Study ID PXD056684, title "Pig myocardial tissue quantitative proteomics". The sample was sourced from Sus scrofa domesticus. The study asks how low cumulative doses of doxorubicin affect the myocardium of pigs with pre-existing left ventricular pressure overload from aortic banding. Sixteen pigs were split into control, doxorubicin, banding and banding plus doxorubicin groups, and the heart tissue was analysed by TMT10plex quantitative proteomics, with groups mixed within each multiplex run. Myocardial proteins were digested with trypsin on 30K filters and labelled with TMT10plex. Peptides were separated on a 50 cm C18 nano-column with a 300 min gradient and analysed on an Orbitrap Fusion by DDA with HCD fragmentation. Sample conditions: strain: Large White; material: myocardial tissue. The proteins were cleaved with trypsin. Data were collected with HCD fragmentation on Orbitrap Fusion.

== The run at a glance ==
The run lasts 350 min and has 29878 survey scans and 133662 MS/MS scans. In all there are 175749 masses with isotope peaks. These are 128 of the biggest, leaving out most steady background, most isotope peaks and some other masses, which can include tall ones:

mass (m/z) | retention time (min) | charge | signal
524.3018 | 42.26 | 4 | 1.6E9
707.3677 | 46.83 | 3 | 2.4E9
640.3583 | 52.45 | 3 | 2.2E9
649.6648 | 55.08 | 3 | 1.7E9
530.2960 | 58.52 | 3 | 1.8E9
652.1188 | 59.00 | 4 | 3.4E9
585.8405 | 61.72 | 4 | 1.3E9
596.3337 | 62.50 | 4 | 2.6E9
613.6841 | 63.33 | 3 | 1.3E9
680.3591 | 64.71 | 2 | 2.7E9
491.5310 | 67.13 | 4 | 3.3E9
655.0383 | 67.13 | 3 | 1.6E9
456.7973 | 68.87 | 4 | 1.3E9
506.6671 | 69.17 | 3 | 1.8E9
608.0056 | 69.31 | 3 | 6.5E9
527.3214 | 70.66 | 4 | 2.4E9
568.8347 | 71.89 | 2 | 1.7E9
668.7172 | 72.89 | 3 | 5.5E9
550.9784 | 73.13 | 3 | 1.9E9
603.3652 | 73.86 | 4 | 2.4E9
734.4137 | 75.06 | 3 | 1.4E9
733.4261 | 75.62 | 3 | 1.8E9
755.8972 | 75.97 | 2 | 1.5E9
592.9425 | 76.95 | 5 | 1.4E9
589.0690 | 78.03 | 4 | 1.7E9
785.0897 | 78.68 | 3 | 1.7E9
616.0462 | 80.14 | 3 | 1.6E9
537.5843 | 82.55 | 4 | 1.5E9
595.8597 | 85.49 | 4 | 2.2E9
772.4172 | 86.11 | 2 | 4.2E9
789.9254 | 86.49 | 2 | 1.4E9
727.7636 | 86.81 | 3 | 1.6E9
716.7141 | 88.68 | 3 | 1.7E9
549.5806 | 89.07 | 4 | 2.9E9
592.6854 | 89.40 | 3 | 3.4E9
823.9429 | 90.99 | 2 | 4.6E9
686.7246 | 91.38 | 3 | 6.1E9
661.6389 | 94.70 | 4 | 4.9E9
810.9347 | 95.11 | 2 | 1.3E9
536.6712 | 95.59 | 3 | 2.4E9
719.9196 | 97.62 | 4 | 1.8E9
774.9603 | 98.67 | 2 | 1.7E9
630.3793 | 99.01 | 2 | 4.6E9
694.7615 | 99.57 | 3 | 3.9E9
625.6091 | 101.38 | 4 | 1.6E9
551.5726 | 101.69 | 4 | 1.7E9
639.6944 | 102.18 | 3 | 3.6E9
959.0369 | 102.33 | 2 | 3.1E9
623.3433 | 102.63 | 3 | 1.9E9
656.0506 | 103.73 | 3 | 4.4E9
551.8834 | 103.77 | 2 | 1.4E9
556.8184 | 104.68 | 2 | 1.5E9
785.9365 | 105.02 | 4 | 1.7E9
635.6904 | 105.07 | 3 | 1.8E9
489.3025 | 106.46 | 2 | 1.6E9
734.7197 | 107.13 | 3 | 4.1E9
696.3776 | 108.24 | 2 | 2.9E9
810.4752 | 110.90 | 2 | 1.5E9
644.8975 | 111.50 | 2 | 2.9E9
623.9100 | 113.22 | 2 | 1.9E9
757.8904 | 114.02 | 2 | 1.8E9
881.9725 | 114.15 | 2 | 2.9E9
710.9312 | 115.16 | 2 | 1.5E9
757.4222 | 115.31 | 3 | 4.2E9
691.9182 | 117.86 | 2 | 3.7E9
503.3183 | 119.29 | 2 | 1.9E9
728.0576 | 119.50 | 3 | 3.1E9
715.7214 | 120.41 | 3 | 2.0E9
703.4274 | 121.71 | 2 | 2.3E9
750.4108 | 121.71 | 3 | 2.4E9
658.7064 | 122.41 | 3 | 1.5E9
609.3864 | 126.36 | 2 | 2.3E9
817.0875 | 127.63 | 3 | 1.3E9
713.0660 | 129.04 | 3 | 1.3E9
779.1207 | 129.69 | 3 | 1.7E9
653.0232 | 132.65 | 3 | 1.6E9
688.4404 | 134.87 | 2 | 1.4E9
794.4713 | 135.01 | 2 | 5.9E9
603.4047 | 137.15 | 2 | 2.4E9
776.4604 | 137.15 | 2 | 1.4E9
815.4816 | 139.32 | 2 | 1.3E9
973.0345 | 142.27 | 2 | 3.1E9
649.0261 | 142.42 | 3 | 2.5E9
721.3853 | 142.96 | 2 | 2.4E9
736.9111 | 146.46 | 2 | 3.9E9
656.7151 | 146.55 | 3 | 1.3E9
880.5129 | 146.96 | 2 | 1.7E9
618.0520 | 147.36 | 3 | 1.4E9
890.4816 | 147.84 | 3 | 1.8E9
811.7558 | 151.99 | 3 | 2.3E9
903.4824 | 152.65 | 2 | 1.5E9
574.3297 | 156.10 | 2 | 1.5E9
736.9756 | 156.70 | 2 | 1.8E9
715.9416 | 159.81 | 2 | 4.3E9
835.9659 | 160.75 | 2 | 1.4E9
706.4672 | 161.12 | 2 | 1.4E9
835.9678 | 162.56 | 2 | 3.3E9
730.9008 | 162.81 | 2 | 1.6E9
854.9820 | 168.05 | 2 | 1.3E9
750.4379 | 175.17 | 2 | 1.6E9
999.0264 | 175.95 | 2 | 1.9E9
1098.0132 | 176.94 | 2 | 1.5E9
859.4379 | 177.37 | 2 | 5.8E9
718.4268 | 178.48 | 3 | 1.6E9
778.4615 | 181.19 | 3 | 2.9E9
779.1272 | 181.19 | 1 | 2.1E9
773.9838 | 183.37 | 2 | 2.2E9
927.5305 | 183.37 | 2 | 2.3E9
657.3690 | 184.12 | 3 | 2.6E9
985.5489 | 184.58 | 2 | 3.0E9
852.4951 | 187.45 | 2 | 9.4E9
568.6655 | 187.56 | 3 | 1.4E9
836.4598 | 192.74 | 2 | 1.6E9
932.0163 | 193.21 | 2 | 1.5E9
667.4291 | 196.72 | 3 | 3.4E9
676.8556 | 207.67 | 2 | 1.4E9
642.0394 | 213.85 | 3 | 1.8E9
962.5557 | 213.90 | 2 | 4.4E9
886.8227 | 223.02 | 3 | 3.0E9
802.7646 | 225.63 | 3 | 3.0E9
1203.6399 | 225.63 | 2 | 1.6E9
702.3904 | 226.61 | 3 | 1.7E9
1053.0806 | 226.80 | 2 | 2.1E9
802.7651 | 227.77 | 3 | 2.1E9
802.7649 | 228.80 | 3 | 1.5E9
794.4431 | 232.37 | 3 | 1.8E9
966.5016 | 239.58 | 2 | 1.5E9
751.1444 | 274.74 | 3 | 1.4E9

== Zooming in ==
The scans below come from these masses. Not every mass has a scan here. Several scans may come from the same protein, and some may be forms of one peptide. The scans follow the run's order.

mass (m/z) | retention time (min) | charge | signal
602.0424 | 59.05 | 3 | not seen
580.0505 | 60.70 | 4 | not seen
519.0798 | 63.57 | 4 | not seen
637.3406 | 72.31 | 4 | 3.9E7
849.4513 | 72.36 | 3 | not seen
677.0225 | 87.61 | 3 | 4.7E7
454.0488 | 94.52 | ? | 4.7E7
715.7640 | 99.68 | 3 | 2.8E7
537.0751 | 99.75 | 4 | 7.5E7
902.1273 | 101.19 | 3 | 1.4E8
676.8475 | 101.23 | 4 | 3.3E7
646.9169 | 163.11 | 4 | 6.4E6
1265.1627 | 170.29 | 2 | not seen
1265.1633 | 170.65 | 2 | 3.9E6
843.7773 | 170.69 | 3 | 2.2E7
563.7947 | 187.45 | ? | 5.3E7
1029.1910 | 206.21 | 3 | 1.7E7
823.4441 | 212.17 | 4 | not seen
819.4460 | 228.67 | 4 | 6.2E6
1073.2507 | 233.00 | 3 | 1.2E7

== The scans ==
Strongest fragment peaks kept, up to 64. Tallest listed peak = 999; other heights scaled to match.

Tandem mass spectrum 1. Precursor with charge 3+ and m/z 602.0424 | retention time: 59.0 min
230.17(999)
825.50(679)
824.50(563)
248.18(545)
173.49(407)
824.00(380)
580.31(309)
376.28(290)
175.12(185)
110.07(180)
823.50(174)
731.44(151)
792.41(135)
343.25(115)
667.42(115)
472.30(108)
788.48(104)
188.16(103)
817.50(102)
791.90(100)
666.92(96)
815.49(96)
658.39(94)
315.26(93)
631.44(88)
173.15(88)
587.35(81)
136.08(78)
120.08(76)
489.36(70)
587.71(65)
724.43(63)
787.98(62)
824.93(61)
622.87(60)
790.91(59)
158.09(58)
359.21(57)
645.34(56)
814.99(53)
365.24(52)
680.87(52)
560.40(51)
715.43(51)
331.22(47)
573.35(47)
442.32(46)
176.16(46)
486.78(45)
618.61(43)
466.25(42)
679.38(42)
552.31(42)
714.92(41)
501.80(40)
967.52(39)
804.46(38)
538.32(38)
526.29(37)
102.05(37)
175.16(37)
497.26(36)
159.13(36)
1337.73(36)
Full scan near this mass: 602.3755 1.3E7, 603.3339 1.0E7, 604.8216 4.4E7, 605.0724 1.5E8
Leading candidate: [TMT6plex]-IEGTK[TMT6plex]GEAALK[TMT6plex] (99%)
Identified fragments:
230.17(999) = whole tag
825.50(679) = ?
824.50(563) = ?
248.18(545) = ?
173.49(407) = ?
824.00(380) = ?
580.31(309) = ?
376.28(290) = y1
175.12(185) = ?
110.07(180) = ?
823.50(174) = ?
731.44(151) = y10++
792.41(135) = ?
343.25(115) = b1
667.42(115) = y9++ isotope
472.30(108) = b2
788.48(104) = ?
188.16(103) = ?
817.50(102) = y6
791.90(100) = ?
666.92(96) = y9++
815.49(96) = ?
658.39(94) = b9++
315.26(93) = a1
631.44(88) = y4
173.15(88) = ?
587.35(81) = b7++
136.08(78) = ?
120.08(76) = ?
489.36(70) = y2
587.71(65) = ?
724.43(63) = ?
787.98(62) = ?
824.93(61) = ?
622.87(60) = b8++
790.91(59) = ?
158.09(58) = ?
359.21(57) = ?
645.34(56) = ?
814.99(53) = ?
365.24(52) = ?
680.87(52) = ?
560.40(51) = y3
715.43(51) = b10++ isotope
331.22(47) = ?
573.35(47) = ?
442.32(46) = ?
176.16(46) = ?
486.78(45) = ?
618.61(43) = ?
466.25(42) = ?
679.38(42) = ?
552.31(42) = ?
714.92(41) = b10++
501.80(40) = ?
967.52(39) = ?
804.46(38) = ?
538.32(38) = ?
526.29(37) = ?
102.05(37) = imm. E
175.16(37) = ?
497.26(36) = ?
159.13(36) = ?
1337.73(36) = ?

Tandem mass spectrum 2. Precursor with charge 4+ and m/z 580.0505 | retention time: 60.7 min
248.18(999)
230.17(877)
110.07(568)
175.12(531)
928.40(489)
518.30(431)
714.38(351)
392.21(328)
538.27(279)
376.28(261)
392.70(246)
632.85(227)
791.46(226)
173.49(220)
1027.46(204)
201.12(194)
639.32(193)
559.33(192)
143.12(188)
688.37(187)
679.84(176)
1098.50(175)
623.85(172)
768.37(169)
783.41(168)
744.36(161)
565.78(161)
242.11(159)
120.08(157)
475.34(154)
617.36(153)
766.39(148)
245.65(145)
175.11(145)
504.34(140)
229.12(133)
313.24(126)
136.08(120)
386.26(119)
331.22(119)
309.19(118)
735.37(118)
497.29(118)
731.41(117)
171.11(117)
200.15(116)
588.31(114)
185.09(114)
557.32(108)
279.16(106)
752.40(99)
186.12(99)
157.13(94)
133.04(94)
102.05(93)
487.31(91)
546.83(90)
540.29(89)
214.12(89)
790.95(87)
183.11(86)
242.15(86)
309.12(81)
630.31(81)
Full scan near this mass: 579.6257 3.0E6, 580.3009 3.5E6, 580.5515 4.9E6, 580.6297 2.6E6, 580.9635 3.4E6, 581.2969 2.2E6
Leading candidate: C[Carbamidomethyl]K[TMT6plex]VNVEVEFAEPEPERR (99%)
Identified fragments:
248.18(999) = ?
230.17(877) = whole tag
110.07(568) = ?
175.12(531) = y1
928.40(489) = ?
518.30(431) = b2
714.38(351) = b4-NH3
392.21(328) = y6++
538.27(279) = ?
376.28(261) = ?
392.70(246) = ?
632.85(227) = ?
791.46(226) = ?
173.49(220) = ?
1027.46(204) = ?
201.12(194) = ?
639.32(193) = ?
559.33(192) = ?
143.12(188) = ?
688.37(187) = ?
679.84(176) = y11++
1098.50(175) = ?
623.85(172) = ?
768.37(169) = ?
783.41(168) = y6
744.36(161) = y12++
565.78(161) = y9++
242.11(159) = ?
120.08(157) = imm. F
475.34(154) = ?
617.36(153) = b3
766.39(148) = y6-NH3
245.65(145) = ?
175.11(145) = ?
504.34(140) = ?
229.12(133) = ?
313.24(126) = ?
136.08(120) = ?
386.26(119) = ?
331.22(119) = y2
309.19(118) = b3++
735.37(118) = ?
497.29(118) = ?
731.41(117) = b4
171.11(117) = ?
200.15(116) = ?
588.31(114) = ?
185.09(114) = ?
557.32(108) = y4
279.16(106) = y4++
752.40(99) = ?
186.12(99) = ?
157.13(94) = ?
133.04(94) = a1
102.05(93) = imm. E
487.31(91) = ?
546.83(90) = ?
540.29(89) = y4-NH3
214.12(89) = ?
790.95(87) = ?
183.11(86) = ?
242.15(86) = ?
309.12(81) = ?
630.31(81) = y10++

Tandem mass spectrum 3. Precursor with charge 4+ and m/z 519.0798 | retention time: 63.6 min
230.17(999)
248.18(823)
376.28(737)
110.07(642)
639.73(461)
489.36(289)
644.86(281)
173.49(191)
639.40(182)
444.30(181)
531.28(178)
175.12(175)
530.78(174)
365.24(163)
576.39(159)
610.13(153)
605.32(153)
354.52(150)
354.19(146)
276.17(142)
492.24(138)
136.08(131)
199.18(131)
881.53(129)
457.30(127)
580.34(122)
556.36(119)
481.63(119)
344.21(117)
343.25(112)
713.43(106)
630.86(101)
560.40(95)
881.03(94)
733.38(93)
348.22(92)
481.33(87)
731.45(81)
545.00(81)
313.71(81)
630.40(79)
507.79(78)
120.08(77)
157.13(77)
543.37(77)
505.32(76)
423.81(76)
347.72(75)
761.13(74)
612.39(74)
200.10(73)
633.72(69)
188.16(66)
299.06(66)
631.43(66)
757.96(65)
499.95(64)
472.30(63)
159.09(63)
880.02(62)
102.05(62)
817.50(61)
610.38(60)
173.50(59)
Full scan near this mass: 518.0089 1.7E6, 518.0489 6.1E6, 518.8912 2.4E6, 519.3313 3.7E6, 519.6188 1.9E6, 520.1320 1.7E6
Against scan 1, the neutral mass is about 269.18 Da heavier. Shared peaks include that scan's b1, y1, y2, y3, y4 and y6.
Leading candidate: [TMT6plex]-IRIEGTK[TMT6plex]GEAALK[TMT6plex] (99%)
Identified fragments:
230.17(999) = whole tag
248.18(823) = ?
376.28(737) = y1
110.07(642) = ?
639.73(461) = ?
489.36(289) = y2
644.86(281) = ?
173.49(191) = ?
639.40(182) = ?
444.30(181) = ?
531.28(178) = ?
175.12(175) = ?
530.78(174) = ?
365.24(163) = ?
576.39(159) = ?
610.13(153) = ?
605.32(153) = ?
354.52(150) = ?
354.19(146) = ?
276.17(142) = ?
492.24(138) = ?
136.08(131) = ?
199.18(131) = ?
881.53(129) = ?
457.30(127) = ?
580.34(122) = ?
556.36(119) = ?
481.63(119) = b9+++
344.21(117) = ?
343.25(112) = b1
713.43(106) = b9-NH3++
630.86(101) = ?
560.40(95) = y3
881.03(94) = ?
733.38(93) = ?
348.22(92) = ?
481.33(87) = ?
731.45(81) = ?
545.00(81) = ?
313.71(81) = ?
630.40(79) = ?
507.79(78) = ?
120.08(77) = ?
157.13(77) = ?
543.37(77) = y3-NH3
505.32(76) = ?
423.81(76) = ?
347.72(75) = ?
761.13(74) = ?
612.39(74) = ?
200.10(73) = ?
633.72(69) = ?
188.16(66) = ?
299.06(66) = ?
631.43(66) = y4
757.96(65) = ?
499.95(64) = ?
472.30(63) = ?
159.09(63) = ?
880.02(62) = ?
102.05(62) = imm. E
817.50(61) = y6
610.38(60) = ?
173.50(59) = ?

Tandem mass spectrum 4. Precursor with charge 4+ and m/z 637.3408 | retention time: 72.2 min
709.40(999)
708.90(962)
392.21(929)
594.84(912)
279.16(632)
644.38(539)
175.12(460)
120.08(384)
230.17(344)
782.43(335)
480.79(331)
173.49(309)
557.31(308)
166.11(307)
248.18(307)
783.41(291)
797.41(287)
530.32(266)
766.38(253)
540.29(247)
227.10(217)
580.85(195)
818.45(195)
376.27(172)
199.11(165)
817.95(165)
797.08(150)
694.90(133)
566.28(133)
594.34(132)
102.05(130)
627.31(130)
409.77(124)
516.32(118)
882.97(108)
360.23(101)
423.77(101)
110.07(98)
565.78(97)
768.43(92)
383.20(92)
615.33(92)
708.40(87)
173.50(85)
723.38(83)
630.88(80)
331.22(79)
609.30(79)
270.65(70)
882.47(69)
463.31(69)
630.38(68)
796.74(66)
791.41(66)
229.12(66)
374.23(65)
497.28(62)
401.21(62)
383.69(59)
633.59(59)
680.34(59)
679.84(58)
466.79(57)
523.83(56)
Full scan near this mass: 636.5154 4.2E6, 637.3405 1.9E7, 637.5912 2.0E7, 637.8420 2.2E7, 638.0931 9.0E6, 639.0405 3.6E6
Relative to scan 2, the neutral mass is about 229.16 Da heavier. Recurring here: that scan's y1, y2, y4, y4++, y6, y6++, y9++ and y11++. Shifted by that mass, divided by the ion's charge: scan 2's b3++ to 423.77.
Leading candidate: [TMT6plex]-C[Carbamidomethyl]K[TMT6plex]VNVEVEFAEPEPERR (99%)
Identified fragments:
709.40(999) = b8++ isotope
708.90(962) = b8++
392.21(929) = y6++
594.84(912) = b6++
279.16(632) = y4++
644.38(539) = b7++
175.12(460) = y1
120.08(384) = imm. F
230.17(344) = whole tag
782.43(335) = b9++
480.79(331) = b4++
173.49(309) = ?
557.31(308) = y4
166.11(307) = y2++
248.18(307) = ?
783.41(291) = y6
797.41(287) = ?
530.32(266) = b5++
766.38(253) = y6-NH3
540.29(247) = y4-NH3
227.10(217) = internal EP
580.85(195) = ?
818.45(195) = b10++ isotope
376.27(172) = ?
199.11(165) = internal EP-CO
817.95(165) = b10++
797.08(150) = ?
694.90(133) = ?
566.28(133) = y9++ isotope
594.34(132) = ?
102.05(130) = imm. E
627.31(130) = ?
409.77(124) = ?
516.32(118) = ?
882.97(108) = b11++ isotope
360.23(101) = ?
423.77(101) = b3++
110.07(98) = ?
565.78(97) = y9++
768.43(92) = ?
383.20(92) = y6-H2O++
615.33(92) = ?
708.40(87) = ?
173.50(85) = ?
723.38(83) = ?
630.88(80) = ?
331.22(79) = y2
609.30(79) = internal PEPER
270.65(70) = y4-NH3++
882.47(69) = b11++
463.31(69) = ?
630.38(68) = ?
796.74(66) = ?
791.41(66) = b16+++
229.12(66) = internal VE
374.23(65) = b2++
497.28(62) = ?
401.21(62) = ?
383.69(59) = y6-NH3++
633.59(59) = ?
680.34(59) = y11++ isotope
679.84(58) = y11++
466.79(57) = ?
523.83(56) = ?

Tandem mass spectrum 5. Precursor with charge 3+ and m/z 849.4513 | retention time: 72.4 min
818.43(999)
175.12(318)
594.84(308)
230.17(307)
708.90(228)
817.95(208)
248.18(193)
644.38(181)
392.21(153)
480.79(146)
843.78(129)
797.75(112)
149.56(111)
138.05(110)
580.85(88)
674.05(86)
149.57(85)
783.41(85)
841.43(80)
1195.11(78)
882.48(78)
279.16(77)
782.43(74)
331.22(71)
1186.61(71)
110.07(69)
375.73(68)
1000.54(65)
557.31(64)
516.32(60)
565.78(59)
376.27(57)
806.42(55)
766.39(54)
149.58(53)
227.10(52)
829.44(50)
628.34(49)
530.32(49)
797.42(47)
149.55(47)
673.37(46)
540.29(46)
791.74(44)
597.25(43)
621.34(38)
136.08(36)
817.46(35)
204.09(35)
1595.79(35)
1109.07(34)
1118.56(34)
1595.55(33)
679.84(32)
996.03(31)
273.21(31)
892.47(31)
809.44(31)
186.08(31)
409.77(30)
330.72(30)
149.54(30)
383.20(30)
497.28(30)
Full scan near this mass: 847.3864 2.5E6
Same neutral mass as scan 4, at another charge and at about the same time. The peaks in common include that scan's y1, y2, y4, y4++, y6, y6++, y9++ and y11++.
Leading candidate: [TMT6plex]-C[Carbamidomethyl]K[TMT6plex]VNVEVEFAEPEPERR (99%)
Identified fragments:
818.43(999) = ?
175.12(318) = y1
594.84(308) = b6++
230.17(307) = whole tag
708.90(228) = b8++
817.95(208) = b10++
248.18(193) = ?
644.38(181) = b7++
392.21(153) = y6++
480.79(146) = b4++
843.78(129) = precursor-NH3+++
797.75(112) = ?
149.56(111) = ?
138.05(110) = ?
580.85(88) = ?
674.05(86) = ?
149.57(85) = ?
783.41(85) = y6
841.43(80) = ?
1195.11(78) = ?
882.48(78) = b11++
279.16(77) = y4++
782.43(74) = b9++
331.22(71) = y2
1186.61(71) = b16++
110.07(69) = ?
375.73(68) = ?
1000.54(65) = ?
557.31(64) = y4
516.32(60) = ?
565.78(59) = y9++
376.27(57) = ?
806.42(55) = ?
766.39(54) = y6-NH3
149.58(53) = ?
227.10(52) = internal EP
829.44(50) = ?
628.34(49) = ?
530.32(49) = b5++
797.42(47) = ?
149.55(47) = ?
673.37(46) = ?
540.29(46) = y4-NH3
791.74(44) = ?
597.25(43) = ?
621.34(38) = ?
136.08(36) = ?
817.46(35) = ?
204.09(35) = ?
1595.79(35) = ?
1109.07(34) = ?
1118.56(34) = ?
1595.55(33) = ?
679.84(32) = y11++
996.03(31) = ?
273.21(31) = ?
892.47(31) = ?
809.44(31) = b10-NH3++
186.08(31) = ?
409.77(30) = ?
330.72(30) = ?
149.54(30) = ?
383.20(30) = y6-H2O++
497.28(30) = ?

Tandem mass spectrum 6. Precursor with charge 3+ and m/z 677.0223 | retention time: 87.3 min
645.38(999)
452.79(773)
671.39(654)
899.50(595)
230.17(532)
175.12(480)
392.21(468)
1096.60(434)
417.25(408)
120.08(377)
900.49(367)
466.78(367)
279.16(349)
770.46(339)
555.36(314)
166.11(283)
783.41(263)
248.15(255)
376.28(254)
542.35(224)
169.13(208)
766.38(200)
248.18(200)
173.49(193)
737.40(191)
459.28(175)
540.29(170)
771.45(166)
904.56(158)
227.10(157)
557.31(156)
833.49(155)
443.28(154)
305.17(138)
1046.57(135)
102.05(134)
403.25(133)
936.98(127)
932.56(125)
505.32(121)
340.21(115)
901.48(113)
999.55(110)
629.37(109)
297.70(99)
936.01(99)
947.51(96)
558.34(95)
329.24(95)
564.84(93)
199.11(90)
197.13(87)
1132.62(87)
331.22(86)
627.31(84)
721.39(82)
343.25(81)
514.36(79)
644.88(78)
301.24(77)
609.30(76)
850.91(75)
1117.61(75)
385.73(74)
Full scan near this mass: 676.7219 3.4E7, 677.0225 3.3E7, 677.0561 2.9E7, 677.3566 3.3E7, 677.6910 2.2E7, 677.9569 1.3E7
Relative to scan 2, this peptide measures about 288.13 Da lighter. Shared peaks include scan 2's y1, y2, y4, y4++, y6 and y6++. Shifted by that mass: scan 2's b3 to 329.24 (b1 here), b4 to 443.28 (b2 here).
Leading candidate: [TMT6plex]-VNVEVEFAEPEPERR (99%)
Identified fragments:
645.38(999) = ?
452.79(773) = ?
671.39(654) = b4
899.50(595) = b6
230.17(532) = whole tag
175.12(480) = y1
392.21(468) = y6++
1096.60(434) = ?
417.25(408) = ?
120.08(377) = imm. F
900.49(367) = ?
466.78(367) = ?
279.16(349) = y4++
770.46(339) = b5
555.36(314) = ?
166.11(283) = y2++
783.41(263) = y6
248.15(255) = ?
376.28(254) = ?
542.35(224) = b3
169.13(208) = ?
766.38(200) = y6-NH3
248.18(200) = ?
173.49(193) = ?
737.40(191) = ?
459.28(175) = ?
540.29(170) = y4-NH3
771.45(166) = ?
904.56(158) = ?
227.10(157) = ?
557.31(156) = y4
833.49(155) = ?
443.28(154) = b2
305.17(138) = ?
1046.57(135) = b7
102.05(134) = imm. E
403.25(133) = ?
936.98(127) = ?
932.56(125) = ?
505.32(121) = ?
340.21(115) = ?
901.48(113) = ?
999.55(110) = ?
629.37(109) = ?
297.70(99) = ?
936.01(99) = ?
947.51(96) = ?
558.34(95) = ?
329.24(95) = b1
564.84(93) = ?
199.11(90) = ?
197.13(87) = ?
1132.62(87) = ?
331.22(86) = y2
627.31(84) = ?
721.39(82) = ?
343.25(81) = ?
514.36(79) = a3
644.88(78) = ?
301.24(77) = a1
609.30(76) = internal PEPER
850.91(75) = y14++
1117.61(75) = b8
385.73(74) = ?

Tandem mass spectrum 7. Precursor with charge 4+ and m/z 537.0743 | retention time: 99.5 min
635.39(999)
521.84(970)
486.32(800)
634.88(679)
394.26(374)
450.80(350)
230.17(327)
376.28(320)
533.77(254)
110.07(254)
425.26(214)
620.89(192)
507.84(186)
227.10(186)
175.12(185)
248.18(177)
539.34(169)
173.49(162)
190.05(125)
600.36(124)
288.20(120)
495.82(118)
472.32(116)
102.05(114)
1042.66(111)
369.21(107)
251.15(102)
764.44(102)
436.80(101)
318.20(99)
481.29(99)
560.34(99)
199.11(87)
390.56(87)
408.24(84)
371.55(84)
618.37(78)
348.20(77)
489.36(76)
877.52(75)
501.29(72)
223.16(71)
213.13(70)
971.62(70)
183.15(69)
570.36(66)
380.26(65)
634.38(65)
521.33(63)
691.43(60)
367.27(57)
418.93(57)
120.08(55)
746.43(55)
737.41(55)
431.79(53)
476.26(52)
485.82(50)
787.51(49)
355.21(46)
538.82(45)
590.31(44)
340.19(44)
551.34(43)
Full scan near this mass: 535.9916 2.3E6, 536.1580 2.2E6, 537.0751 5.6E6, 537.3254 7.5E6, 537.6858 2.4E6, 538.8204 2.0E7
Leading candidate: [TMT6plex]-AK[TMT6plex]EIAAPELEPLHLR (99%)
Identified fragments:
635.39(999) = y5
521.84(970) = b6++
486.32(800) = b5++
634.88(679) = b8++
394.26(374) = b3++
450.80(350) = b4++
230.17(327) = whole tag
376.28(320) = ?
533.77(254) = ?
110.07(254) = imm. H
425.26(214) = y3
620.89(192) = ?
507.84(186) = ?
227.10(186) = internal PE
175.12(185) = y1
248.18(177) = ?
539.34(169) = ?
173.49(162) = ?
190.05(125) = ?
600.36(124) = ?
288.20(120) = y2
495.82(118) = ?
472.32(116) = ?
102.05(114) = imm. E
1042.66(111) = b6
369.21(107) = ?
251.15(102) = internal LH
764.44(102) = y6
436.80(101) = ?
318.20(99) = y5++
481.29(99) = ?
560.34(99) = ?
199.11(87) = internal PE-CO
390.56(87) = ?
408.24(84) = y3-NH3
371.55(84) = ?
618.37(78) = y5-NH3
348.20(77) = internal PLH
489.36(76) = ?
877.52(75) = y7
501.29(72) = ?
223.16(71) = internal LH-CO
213.13(70) = y3++
971.62(70) = b5
183.15(69) = ?
570.36(66) = b7++
380.26(65) = ?
634.38(65) = ?
521.33(63) = ?
691.43(60) = b9++
367.27(57) = ?
418.93(57) = ?
120.08(55) = ?
746.43(55) = y6-H2O
737.41(55) = ?
431.79(53) = ?
476.26(52) = ?
485.82(50) = ?
787.51(49) = b3
355.21(46) = ?
538.82(45) = ?
590.31(44) = ?
340.19(44) = internal PEL
551.34(43) = ?

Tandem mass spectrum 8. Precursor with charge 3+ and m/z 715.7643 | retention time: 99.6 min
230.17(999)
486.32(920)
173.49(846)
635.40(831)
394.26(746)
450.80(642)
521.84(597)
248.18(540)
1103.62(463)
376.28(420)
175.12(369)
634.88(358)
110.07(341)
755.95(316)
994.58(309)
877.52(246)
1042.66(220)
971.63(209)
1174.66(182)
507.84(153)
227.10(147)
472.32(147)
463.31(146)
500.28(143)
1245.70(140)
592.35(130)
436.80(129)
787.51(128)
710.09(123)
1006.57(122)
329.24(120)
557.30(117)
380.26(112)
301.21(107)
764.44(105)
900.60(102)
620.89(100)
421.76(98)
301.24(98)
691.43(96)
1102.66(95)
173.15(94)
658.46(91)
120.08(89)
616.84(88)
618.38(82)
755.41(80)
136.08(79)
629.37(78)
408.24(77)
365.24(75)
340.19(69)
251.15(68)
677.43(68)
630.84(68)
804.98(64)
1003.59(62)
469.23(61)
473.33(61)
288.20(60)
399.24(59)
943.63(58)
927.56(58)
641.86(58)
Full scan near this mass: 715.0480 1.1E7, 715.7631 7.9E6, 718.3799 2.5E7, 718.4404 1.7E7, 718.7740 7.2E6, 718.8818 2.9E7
Same neutral mass as scan 7, in a different charge state and at about the same time. Shared peaks include scan 7's b6++, b8++, b9++, y1, y2, y5, y6 and y7.
Leading candidate: [TMT6plex]-AK[TMT6plex]EIAAPELEPLHLR (99%)
Identified fragments:
230.17(999) = whole tag
486.32(920) = b5++
173.49(846) = ?
635.40(831) = y5
394.26(746) = b3++
450.80(642) = b4++
521.84(597) = b6++
248.18(540) = ?
1103.62(463) = y9
376.28(420) = ?
175.12(369) = y1
634.88(358) = b8++
110.07(341) = imm. H
755.95(316) = b10++
994.58(309) = ?
877.52(246) = y7
1042.66(220) = b6
971.63(209) = b5
1174.66(182) = y10
507.84(153) = ?
227.10(147) = internal PE
472.32(147) = ?
463.31(146) = ?
500.28(143) = ?
1245.70(140) = y11
592.35(130) = ?
436.80(129) = ?
787.51(128) = b3
710.09(123) = precursor-NH3+++
1006.57(122) = y8
329.24(120) = ?
557.30(117) = ?
380.26(112) = ?
301.21(107) = b1
764.44(105) = y6
900.60(102) = b4
620.89(100) = ?
421.76(98) = ?
301.24(98) = ?
691.43(96) = b9++
1102.66(95) = ?
173.15(94) = ?
658.46(91) = b2
120.08(89) = ?
616.84(88) = ?
618.38(82) = y5-NH3
755.41(80) = ?
136.08(79) = ?
629.37(78) = ?
408.24(77) = y3-NH3
365.24(75) = ?
340.19(69) = internal PEL
251.15(68) = internal LH
677.43(68) = ?
630.84(68) = ?
804.98(64) = ?
1003.59(62) = ?
469.23(61) = internal PELE
473.33(61) = ?
288.20(60) = y2
399.24(59) = ?
943.63(58) = a5
927.56(58) = ?
641.86(58) = ?

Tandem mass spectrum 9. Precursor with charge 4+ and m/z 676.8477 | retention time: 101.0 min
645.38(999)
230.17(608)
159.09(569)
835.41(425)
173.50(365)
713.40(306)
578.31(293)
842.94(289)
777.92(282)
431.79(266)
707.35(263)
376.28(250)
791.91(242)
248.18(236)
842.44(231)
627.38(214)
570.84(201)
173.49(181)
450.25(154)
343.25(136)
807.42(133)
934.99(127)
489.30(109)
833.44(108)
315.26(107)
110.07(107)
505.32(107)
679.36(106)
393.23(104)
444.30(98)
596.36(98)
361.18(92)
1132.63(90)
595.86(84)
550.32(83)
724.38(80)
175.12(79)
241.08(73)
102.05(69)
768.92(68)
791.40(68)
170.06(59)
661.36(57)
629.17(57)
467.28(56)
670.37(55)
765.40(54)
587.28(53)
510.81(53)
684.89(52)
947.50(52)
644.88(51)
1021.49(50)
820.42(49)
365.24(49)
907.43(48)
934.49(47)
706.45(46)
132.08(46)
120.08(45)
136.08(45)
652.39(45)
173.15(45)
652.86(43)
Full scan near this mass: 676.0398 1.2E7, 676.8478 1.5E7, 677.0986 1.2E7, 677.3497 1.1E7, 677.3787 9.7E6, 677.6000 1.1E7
Leading candidate: [TMT6plex]-YGQEQWEEGDLYDK[TMT6plex]EK[TMT6plex] (99%)
Identified fragments:
645.38(999) = ?
230.17(608) = whole tag
159.09(569) = imm. W
835.41(425) = b5
173.50(365) = ?
713.40(306) = y8++
578.31(293) = b3
842.94(289) = y10++ isotope
777.92(282) = y9++
431.79(266) = y3++
707.35(263) = b4
376.28(250) = y1
791.91(242) = ?
248.18(236) = ?
842.44(231) = y10++
627.38(214) = y6++
570.84(201) = y5++
173.49(181) = ?
450.25(154) = b2
343.25(136) = ?
807.42(133) = a5
934.99(127) = ?
489.30(109) = y4++
833.44(108) = y10-H2O++
315.26(107) = ?
110.07(107) = ?
505.32(107) = y2
679.36(106) = a4
393.23(104) = b1
444.30(98) = ?
596.36(98) = ?
361.18(92) = ?
1132.63(90) = ?
595.86(84) = ?
550.32(83) = a3
724.38(80) = ?
175.12(79) = ?
241.08(73) = ?
102.05(69) = imm. E
768.92(68) = y9-H2O++
791.40(68) = ?
170.06(59) = ?
661.36(57) = ?
629.17(57) = ?
467.28(56) = ?
670.37(55) = ?
765.40(54) = internal YDK[TMT6plex]E
587.28(53) = ?
510.81(53) = ?
684.89(52) = y7++
947.50(52) = ?
644.88(51) = ?
1021.49(50) = b6
820.42(49) = ?
365.24(49) = a1
907.43(48) = ?
934.49(47) = ?
706.45(46) = ?
132.08(46) = ?
120.08(45) = ?
136.08(45) = imm. Y
652.39(45) = ?
173.15(45) = ?
652.86(43) = ?

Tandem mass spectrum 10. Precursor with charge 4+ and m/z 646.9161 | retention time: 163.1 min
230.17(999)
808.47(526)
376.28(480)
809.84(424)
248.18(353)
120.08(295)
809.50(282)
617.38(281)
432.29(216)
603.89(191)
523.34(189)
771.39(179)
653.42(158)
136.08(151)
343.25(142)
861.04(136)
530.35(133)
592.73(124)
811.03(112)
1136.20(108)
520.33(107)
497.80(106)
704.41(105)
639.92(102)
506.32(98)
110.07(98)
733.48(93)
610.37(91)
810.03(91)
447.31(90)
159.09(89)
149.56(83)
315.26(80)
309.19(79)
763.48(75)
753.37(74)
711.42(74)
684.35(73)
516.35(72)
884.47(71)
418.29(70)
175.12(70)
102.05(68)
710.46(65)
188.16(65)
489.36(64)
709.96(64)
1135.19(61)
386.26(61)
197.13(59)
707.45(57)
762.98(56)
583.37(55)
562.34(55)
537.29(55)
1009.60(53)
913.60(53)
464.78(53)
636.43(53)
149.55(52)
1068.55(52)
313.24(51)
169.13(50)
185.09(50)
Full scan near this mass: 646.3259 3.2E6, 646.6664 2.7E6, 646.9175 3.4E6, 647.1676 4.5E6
Leading candidate: [TMT6plex]-LYK[TMT6plex]PVFVLK[TMT6plex]PTSFK[TMT6plex] via the M+1 peak (99%)
Identified fragments:
230.17(999) = whole tag
808.47(526) = y5
376.28(480) = y1
809.84(424) = ?
248.18(353) = ?
120.08(295) = imm. F
809.50(282) = ?
617.38(281) = ?
432.29(216) = b3++
603.89(191) = b6++
523.34(189) = y2
771.39(179) = ?
653.42(158) = b7++
136.08(151) = imm. Y
343.25(142) = b1
861.04(136) = y11++
530.35(133) = b5++
592.73(124) = b9+++
811.03(112) = ?
1136.20(108) = ?
520.33(107) = ?
497.80(106) = ?
704.41(105) = ?
639.92(102) = y7++
506.32(98) = b2
110.07(98) = ?
733.48(93) = ?
610.37(91) = y3
810.03(91) = ?
447.31(90) = ?
159.09(89) = ?
149.56(83) = ?
315.26(80) = a1
309.19(79) = ?
763.48(75) = y9++ isotope
753.37(74) = ?
711.42(74) = y4
684.35(73) = ?
516.35(72) = ?
884.47(71) = ?
418.29(70) = ?
175.12(70) = ?
102.05(68) = ?
710.46(65) = b8++ isotope
188.16(65) = ?
489.36(64) = ?
709.96(64) = b8++
1135.19(61) = ?
386.26(61) = ?
197.13(59) = ?
707.45(57) = ?
762.98(56) = y9++
583.37(55) = y6++
562.34(55) = ?
537.29(55) = ?
1009.60(53) = ?
913.60(53) = internal PVFVLK[TMT6plex]
464.78(53) = ?
636.43(53) = ?
149.55(52) = ?
1068.55(52) = ?
313.24(51) = ?
169.13(50) = ?
185.09(50) = ?

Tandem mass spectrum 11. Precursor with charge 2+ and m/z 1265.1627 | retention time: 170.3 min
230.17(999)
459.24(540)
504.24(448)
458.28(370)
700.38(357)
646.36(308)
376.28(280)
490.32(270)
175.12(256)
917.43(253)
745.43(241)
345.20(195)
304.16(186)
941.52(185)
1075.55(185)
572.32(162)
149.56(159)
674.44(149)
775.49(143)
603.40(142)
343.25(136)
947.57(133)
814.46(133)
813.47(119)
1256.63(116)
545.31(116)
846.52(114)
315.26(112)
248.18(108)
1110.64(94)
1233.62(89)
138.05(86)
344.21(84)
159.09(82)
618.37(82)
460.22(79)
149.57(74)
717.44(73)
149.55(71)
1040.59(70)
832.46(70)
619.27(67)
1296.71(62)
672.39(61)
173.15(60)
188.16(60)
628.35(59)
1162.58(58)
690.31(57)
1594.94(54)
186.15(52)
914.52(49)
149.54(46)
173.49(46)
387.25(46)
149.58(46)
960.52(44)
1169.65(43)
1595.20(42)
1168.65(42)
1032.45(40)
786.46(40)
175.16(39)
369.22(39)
Leading candidate: [TMT6plex]-IDSTVSQDSAWYTATAINK[TMT6plex] (99%)
Identified fragments:
230.17(999) = whole tag
459.24(540) = ?
504.24(448) = ?
458.28(370) = b2
700.38(357) = ?
646.36(308) = b4
376.28(280) = y1
490.32(270) = y2
175.12(256) = ?
917.43(253) = ?
745.43(241) = b5
345.20(195) = ?
304.16(186) = ?
941.52(185) = ?
1075.55(185) = b8
572.32(162) = ?
149.56(159) = ?
674.44(149) = y4
775.49(143) = y5
603.40(142) = y3
343.25(136) = b1
947.57(133) = y7
814.46(133) = ?
813.47(119) = ?
1256.63(116) = ?
545.31(116) = b3
846.52(114) = y6
315.26(112) = a1
248.18(108) = ?
1110.64(94) = y8
1233.62(89) = b10
138.05(86) = ?
344.21(84) = ?
159.09(82) = imm. W
618.37(82) = a4
460.22(79) = ?
149.57(74) = ?
717.44(73) = a5
149.55(71) = ?
1040.59(70) = ?
832.46(70) = b6
619.27(67) = ?
1296.71(62) = y9
672.39(61) = ?
173.15(60) = ?
188.16(60) = ?
628.35(59) = b4-H2O
1162.58(58) = b9
690.31(57) = ?
1594.94(54) = ?
186.15(52) = ?
914.52(49) = ?
149.54(46) = ?
173.49(46) = ?
387.25(46) = ?
149.58(46) = ?
960.52(44) = b7
1169.65(43) = ?
1595.20(42) = ?
1168.65(42) = ?
1032.45(40) = ?
786.46(40) = ?
175.16(39) = ?
369.22(39) = ?
Apparently also in the isolation window: [TMT6plex]-NDLQLQVQAEQDNLADAEER, 2+, precursor 1264.62. Ions: 175.12: y1; 304.16: y2; 459.24: b2; 504.24: y4; 572.32: b3; 619.27: y5; 690.31: y6; 700.38: b4; 813.47: b5; 917.43: y8; 941.52: b6; 1032.45: y9; 1040.59: b7; 1168.65: b8

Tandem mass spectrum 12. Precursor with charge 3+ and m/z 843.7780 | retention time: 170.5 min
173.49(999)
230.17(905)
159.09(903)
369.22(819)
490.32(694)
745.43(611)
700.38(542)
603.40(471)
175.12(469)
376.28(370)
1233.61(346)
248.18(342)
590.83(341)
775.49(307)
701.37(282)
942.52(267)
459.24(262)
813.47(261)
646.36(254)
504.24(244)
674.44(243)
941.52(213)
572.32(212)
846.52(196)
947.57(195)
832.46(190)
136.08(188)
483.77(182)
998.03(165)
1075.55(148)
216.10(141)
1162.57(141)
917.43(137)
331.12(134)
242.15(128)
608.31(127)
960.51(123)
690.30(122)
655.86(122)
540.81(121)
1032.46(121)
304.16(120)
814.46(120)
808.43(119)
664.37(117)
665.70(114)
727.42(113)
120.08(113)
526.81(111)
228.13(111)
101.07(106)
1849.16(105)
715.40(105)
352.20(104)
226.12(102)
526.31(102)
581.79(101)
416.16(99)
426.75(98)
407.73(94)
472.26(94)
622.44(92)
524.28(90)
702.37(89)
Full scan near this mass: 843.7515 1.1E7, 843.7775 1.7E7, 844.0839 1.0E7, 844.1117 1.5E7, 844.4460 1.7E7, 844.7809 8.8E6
The same neutral mass as scan 11, in a different charge state and at about the same time. Recurring here: that scan's b10, y1, y2, y3, y4, y5, y6 and y7.
Leading candidate: [TMT6plex]-IDSTVSQDSAWYTATAINK[TMT6plex] (99%)
Identified fragments:
173.49(999) = ?
230.17(905) = whole tag
159.09(903) = imm. W
369.22(819) = ?
490.32(694) = y2
745.43(611) = b5
700.38(542) = ?
603.40(471) = y3
175.12(469) = ?
376.28(370) = y1
1233.61(346) = b10
248.18(342) = ?
590.83(341) = ?
775.49(307) = y5
701.37(282) = ?
942.52(267) = b7-H2O
459.24(262) = ?
813.47(261) = ?
646.36(254) = b4
504.24(244) = ?
674.44(243) = y4
941.52(213) = ?
572.32(212) = ?
846.52(196) = y6
947.57(195) = y7
832.46(190) = b6
136.08(188) = imm. Y
483.77(182) = ?
998.03(165) = ?
1075.55(148) = b8
216.10(141) = ?
1162.57(141) = b9
917.43(137) = ?
331.12(134) = internal SQD
242.15(128) = ?
608.31(127) = ?
960.51(123) = b7
690.30(122) = ?
655.86(122) = ?
540.81(121) = ?
1032.46(121) = ?
304.16(120) = ?
814.46(120) = b6-H2O
808.43(119) = ?
664.37(117) = ?
665.70(114) = ?
727.42(113) = b5-H2O
120.08(113) = ?
526.81(111) = ?
228.13(111) = ?
101.07(106) = imm. Q
1849.16(105) = ?
715.40(105) = ?
352.20(104) = ?
226.12(102) = ?
526.31(102) = ?
581.79(101) = ?
416.16(99) = ?
426.75(98) = ?
407.73(94) = ?
472.26(94) = ?
622.44(92) = ?
524.28(90) = ?
702.37(89) = ?
Apparently also in the isolation window: [TMT6plex]-NDLQLQVQAEQDNLADAEER, 3+, precursor 843.42. Ions: 175.12: y1; 304.16: y2; 459.24: b2; 504.24: y4; 572.32: b3; 690.30: y6; 700.38: b4; 813.47: b5; 917.43: y8; 941.52: b6; 1032.46: y9

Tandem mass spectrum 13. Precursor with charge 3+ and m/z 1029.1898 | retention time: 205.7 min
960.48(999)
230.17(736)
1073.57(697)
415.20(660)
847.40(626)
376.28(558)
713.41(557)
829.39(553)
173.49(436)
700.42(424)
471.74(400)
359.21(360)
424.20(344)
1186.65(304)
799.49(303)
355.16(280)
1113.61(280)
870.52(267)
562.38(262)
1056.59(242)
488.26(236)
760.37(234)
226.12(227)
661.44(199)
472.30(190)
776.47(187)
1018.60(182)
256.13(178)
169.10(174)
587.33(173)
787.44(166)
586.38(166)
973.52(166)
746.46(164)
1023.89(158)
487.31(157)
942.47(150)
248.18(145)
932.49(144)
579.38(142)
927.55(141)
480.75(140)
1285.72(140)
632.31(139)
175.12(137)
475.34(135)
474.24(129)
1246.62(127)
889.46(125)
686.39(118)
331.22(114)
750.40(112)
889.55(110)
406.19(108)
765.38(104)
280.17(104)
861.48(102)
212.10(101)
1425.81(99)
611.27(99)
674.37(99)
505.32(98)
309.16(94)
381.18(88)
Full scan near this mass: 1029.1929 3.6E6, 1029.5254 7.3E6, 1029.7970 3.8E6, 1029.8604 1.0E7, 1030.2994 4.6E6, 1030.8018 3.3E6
Leading candidate: [TMT6plex]-EDGTQSLIIVPASPSDSGEWTVVAQNR (99%)
Identified fragments:
960.48(999) = b7
230.17(736) = whole tag
1073.57(697) = b8
415.20(660) = ?
847.40(626) = b6
376.28(558) = ?
713.41(557) = ?
829.39(553) = b6-H2O
173.49(436) = ?
700.42(424) = ?
471.74(400) = ?
359.21(360) = b1
424.20(344) = ?
1186.65(304) = b9
799.49(303) = ?
355.16(280) = ?
1113.61(280) = ?
870.52(267) = ?
562.38(262) = ?
1056.59(242) = ?
488.26(236) = y4
760.37(234) = b5
226.12(227) = ?
661.44(199) = ?
472.30(190) = ?
776.47(187) = ?
1018.60(182) = ?
256.13(178) = internal PAS
169.10(174) = ?
587.33(173) = y5
787.44(166) = y7
586.38(166) = ?
973.52(166) = y8
746.46(164) = ?
1023.89(158) = ?
487.31(157) = ?
942.47(150) = b7-H2O
248.18(145) = ?
932.49(144) = a7
579.38(142) = ?
927.55(141) = ?
480.75(140) = ?
1285.72(140) = b10
632.31(139) = b4
175.12(137) = y1
475.34(135) = ?
474.24(129) = b2
1246.62(127) = y11
889.46(125) = ?
686.39(118) = y6
331.22(114) = a1
750.40(112) = ?
889.55(110) = ?
406.19(108) = ?
765.38(104) = ?
280.17(104) = ?
861.48(102) = ?
212.10(101) = ?
1425.81(99) = ?
611.27(99) = ?
674.37(99) = ?
505.32(98) = ?
309.16(94) = ?
381.18(88) = ?

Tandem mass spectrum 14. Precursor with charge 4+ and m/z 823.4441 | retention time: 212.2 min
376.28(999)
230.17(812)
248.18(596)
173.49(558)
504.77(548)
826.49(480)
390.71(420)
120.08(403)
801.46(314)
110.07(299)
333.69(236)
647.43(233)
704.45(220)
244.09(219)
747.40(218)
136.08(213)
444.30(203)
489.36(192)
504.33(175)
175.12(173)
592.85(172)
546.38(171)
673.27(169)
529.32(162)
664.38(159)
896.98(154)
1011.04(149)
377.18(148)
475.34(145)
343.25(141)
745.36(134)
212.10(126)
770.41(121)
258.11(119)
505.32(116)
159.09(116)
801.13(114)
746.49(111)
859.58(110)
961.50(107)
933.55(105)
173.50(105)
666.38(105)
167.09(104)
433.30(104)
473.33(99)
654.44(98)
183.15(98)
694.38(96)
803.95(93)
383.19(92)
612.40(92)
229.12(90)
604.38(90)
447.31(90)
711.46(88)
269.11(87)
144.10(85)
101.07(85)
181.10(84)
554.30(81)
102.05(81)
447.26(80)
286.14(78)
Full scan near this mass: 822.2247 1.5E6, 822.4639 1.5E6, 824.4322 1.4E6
Leading candidate: [TMT6plex]-LTPIGDPTM[Oxidation]VVEWLH[Carbamidomethyl]DGK[TMT6plex]PLEAANR (65%); or [TMT6plex]-LTPIGDP[Oxidation]TMVVEWLH[Carbamidomethyl]DGK[TMT6plex]PLEAANR (10%)
Identified fragments (top candidate):
376.28(999) = ?
230.17(812) = whole tag
248.18(596) = ?
173.49(558) = ?
504.77(548) = ?
826.49(480) = b6
390.71(420) = ?
120.08(403) = ?
801.46(314) = ?
110.07(299) = imm. H
333.69(236) = ?
647.43(233) = ?
704.45(220) = ?
244.09(219) = ?
747.40(218) = y11++
136.08(213) = ?
444.30(203) = b2
489.36(192) = ?
504.33(175) = ?
175.12(173) = y1
592.85(172) = y9++
546.38(171) = ?
673.27(169) = ?
529.32(162) = ?
664.38(159) = ?
896.98(154) = y13++
1011.04(149) = y15++
377.18(148) = ?
475.34(145) = ?
343.25(141) = b1
745.36(134) = ?
212.10(126) = ?
770.41(121) = y7
258.11(119) = ?
505.32(116) = ?
159.09(116) = imm. W
801.13(114) = ?
746.49(111) = ?
859.58(110) = ?
961.50(107) = y14++
933.55(105) = ?
173.50(105) = ?
666.38(105) = ?
167.09(104) = ?
433.30(104) = ?
473.33(99) = ?
654.44(98) = b4
183.15(98) = ?
694.38(96) = ?
803.95(93) = y12++
383.19(92) = internal PIGD
612.40(92) = ?
229.12(90) = ?
604.38(90) = ?
447.31(90) = ?
711.46(88) = b5
269.11(87) = ?
144.10(85) = ?
101.07(85) = ?
181.10(84) = ?
554.30(81) = ?
102.05(81) = imm. E
447.26(80) = ?
286.14(78) = internal IGD

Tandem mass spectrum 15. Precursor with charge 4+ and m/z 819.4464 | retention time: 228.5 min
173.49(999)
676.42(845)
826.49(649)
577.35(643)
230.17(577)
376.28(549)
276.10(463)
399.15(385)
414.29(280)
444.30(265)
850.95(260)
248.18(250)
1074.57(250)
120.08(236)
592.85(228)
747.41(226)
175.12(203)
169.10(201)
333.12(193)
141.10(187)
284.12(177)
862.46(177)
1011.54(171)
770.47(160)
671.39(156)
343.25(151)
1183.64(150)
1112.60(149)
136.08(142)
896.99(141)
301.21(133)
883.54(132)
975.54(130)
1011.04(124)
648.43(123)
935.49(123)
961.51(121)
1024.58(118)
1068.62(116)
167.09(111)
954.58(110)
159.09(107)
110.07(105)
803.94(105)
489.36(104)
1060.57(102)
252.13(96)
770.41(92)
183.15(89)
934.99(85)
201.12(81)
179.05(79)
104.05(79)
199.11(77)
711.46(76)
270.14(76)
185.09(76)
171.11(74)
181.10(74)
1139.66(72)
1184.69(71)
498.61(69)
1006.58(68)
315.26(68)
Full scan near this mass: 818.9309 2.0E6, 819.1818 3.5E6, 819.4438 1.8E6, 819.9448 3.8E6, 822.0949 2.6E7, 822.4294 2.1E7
Leading candidate: [TMT6plex]-LTPIGDPTMVVEWLH[Carbamidomethyl]DGK[TMT6plex]PLEAANR (75%)
Identified fragments:
173.49(999) = ?
676.42(845) = ?
826.49(649) = b6
577.35(643) = ?
230.17(577) = whole tag
376.28(549) = ?
276.10(463) = ?
399.15(385) = ?
414.29(280) = ?
444.30(265) = b2
850.95(260) = ?
248.18(250) = ?
1074.57(250) = b17++
120.08(236) = ?
592.85(228) = y9++
747.41(226) = y11++
175.12(203) = y1
169.10(201) = ?
333.12(193) = ?
141.10(187) = ?
284.12(177) = ?
862.46(177) = ?
1011.54(171) = y15++ isotope
770.47(160) = ?
671.39(156) = ?
343.25(151) = b1
1183.64(150) = ?
1112.60(149) = ?
136.08(142) = ?
896.99(141) = y13++
301.21(133) = ?
883.54(132) = ?
975.54(130) = ?
1011.04(124) = y15++
648.43(123) = ?
935.49(123) = ?
961.51(121) = y14++
1024.58(118) = b8
1068.62(116) = ?
167.09(111) = ?
954.58(110) = ?
159.09(107) = imm. W
110.07(105) = imm. H
803.94(105) = y12++
489.36(104) = ?
1060.57(102) = y16++
252.13(96) = ?
770.41(92) = y7
183.15(89) = ?
934.99(85) = ?
201.12(81) = ?
179.05(79) = ?
104.05(79) = imm. M
199.11(77) = ?
711.46(76) = b5
270.14(76) = ?
185.09(76) = ?
171.11(74) = ?
181.10(74) = ?
1139.66(72) = ?
1184.69(71) = y9
498.61(69) = y11+++
1006.58(68) = b8-H2O
315.26(68) = a1

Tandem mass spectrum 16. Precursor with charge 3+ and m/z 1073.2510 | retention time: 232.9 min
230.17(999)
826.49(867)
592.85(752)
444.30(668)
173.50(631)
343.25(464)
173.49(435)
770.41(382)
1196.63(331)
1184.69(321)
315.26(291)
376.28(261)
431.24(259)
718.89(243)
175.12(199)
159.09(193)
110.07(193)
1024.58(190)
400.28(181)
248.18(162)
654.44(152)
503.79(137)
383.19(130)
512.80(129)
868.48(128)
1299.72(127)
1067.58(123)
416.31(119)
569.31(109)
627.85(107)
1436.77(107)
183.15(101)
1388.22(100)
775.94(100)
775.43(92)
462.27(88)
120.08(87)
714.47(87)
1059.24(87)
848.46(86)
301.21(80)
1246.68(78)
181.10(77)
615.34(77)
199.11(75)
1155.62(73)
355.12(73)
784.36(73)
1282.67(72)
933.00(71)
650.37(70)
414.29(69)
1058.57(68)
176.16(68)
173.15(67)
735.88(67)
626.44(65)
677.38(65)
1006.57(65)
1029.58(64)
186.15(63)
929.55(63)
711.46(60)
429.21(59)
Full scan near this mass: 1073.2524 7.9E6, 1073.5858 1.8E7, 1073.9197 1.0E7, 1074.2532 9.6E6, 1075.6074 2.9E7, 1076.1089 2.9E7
Leading candidate: [TMT6plex]-LTPIGDPTMVVEWLHDGK[TMT6plex]PLEAANR (99%)
Identified fragments:
230.17(999) = whole tag
826.49(867) = b6
592.85(752) = y9++
444.30(668) = b2
173.50(631) = ?
343.25(464) = b1
173.49(435) = ?
770.41(382) = y7
1196.63(331) = y19++
1184.69(321) = y9
315.26(291) = a1
376.28(261) = ?
431.24(259) = y4
718.89(243) = y11++
175.12(199) = y1
159.09(193) = imm. W
110.07(193) = imm. H
1024.58(190) = b8
400.28(181) = ?
248.18(162) = ?
654.44(152) = b4
503.79(137) = ?
383.19(130) = internal PIGD
512.80(129) = ?
868.48(128) = y13++
1299.72(127) = y10
1067.58(123) = precursor-NH3+++
416.31(119) = a2
569.31(109) = ?
627.85(107) = ?
1436.77(107) = y11
183.15(101) = ?
1388.22(100) = ?
775.94(100) = y12++ isotope
775.43(92) = y12++
462.27(88) = ?
120.08(87) = ?
714.47(87) = ?
1059.24(87) = ?
848.46(86) = ?
301.21(80) = ?
1246.68(78) = ?
181.10(77) = internal TP-H2O
615.34(77) = ?
199.11(75) = internal TP
1155.62(73) = b9
355.12(73) = ?
784.36(73) = ?
1282.67(72) = ?
933.00(71) = y14++
650.37(70) = y10++
414.29(69) = ?
1058.57(68) = ?
176.16(68) = ?
173.15(67) = ?
735.88(67) = ?
626.44(65) = a4
677.38(65) = ?
1006.57(65) = b8-H2O
1029.58(64) = ?
186.15(63) = ?
929.55(63) = ?
711.46(60) = b5
429.21(59) = internal EWL

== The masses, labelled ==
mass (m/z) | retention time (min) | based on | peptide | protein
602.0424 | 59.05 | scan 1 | [TMT6plex]-IEGTK[TMT6plex]GEAALK[TMT6plex] | Titin (A0A8D1CN76)
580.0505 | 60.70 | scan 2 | C[Carbamidomethyl]K[TMT6plex]VNVEVEFAEPEPERR | Titin (A0A8D1CN76)
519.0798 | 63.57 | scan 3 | [TMT6plex]-IRIEGTK[TMT6plex]GEAALK[TMT6plex] | Titin (A0A8D1CN76)
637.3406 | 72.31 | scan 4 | [TMT6plex]-C[Carbamidomethyl]K[TMT6plex]VNVEVEFAEPEPERR | Titin (A0A8D1CN76)
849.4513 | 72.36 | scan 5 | [TMT6plex]-C[Carbamidomethyl]K[TMT6plex]VNVEVEFAEPEPERR | Titin (A0A8D1CN76)
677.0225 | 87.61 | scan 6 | [TMT6plex]-VNVEVEFAEPEPERR | Titin (A0A8D1CN76)
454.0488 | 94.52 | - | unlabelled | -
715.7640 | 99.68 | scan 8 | [TMT6plex]-AK[TMT6plex]EIAAPELEPLHLR | Titin (A0A8D1CN76)
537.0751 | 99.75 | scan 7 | [TMT6plex]-AK[TMT6plex]EIAAPELEPLHLR | Titin (A0A8D1CN76)
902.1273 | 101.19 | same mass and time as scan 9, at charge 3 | [TMT6plex]-YGQEQWEEGDLYDK[TMT6plex]EK[TMT6plex] | Titin (A0A8D1CN76)
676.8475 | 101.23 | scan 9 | [TMT6plex]-YGQEQWEEGDLYDK[TMT6plex]EK[TMT6plex] | Titin (A0A8D1CN76)
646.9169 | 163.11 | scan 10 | [TMT6plex]-LYK[TMT6plex]PVFVLK[TMT6plex]PTSFK[TMT6plex] via the M+1 peak | Titin (A0A8D1CN76)
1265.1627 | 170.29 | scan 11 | [TMT6plex]-IDSTVSQDSAWYTATAINK[TMT6plex] | Titin (A0A8D1CN76)
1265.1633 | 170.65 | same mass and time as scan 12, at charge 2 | [TMT6plex]-IDSTVSQDSAWYTATAINK[TMT6plex] | Titin (A0A8D1CN76)
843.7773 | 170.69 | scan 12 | [TMT6plex]-IDSTVSQDSAWYTATAINK[TMT6plex] | Titin (A0A8D1CN76)
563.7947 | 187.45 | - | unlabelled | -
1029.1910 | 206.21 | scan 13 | [TMT6plex]-EDGTQSLIIVPASPSDSGEWTVVAQNR | Titin (A0A8D1CN76)
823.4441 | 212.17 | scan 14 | [TMT6plex]-LTPIGDPTM[Oxidation]VVEWLH[Carbamidomethyl]DGK[TMT6plex]PLEAANR (uncertain) | Titin (A0A8D1CN76), if the peptide is right
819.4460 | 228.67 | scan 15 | [TMT6plex]-LTPIGDPTMVVEWLH[Carbamidomethyl]DGK[TMT6plex]PLEAANR (uncertain) | Titin (A0A8D1CN76), if the peptide is right
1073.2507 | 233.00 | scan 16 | [TMT6plex]-LTPIGDPTMVVEWLHDGK[TMT6plex]PLEAANR | Titin (A0A8D1CN76)

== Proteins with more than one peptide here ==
- Scans 1, 2, 3, 4, 5, 6, 7, 8, 9, 10, 11, 12, 13 and 16: 10 peptides of Titin (A0A8D1CN76). These scans cover residues 1393-1406, 1448-1474, 1543-1574, 1582-1598, 1608-1638 and 1665-1689 of its 27023 residues. Scans 14 and 15 may belong here too.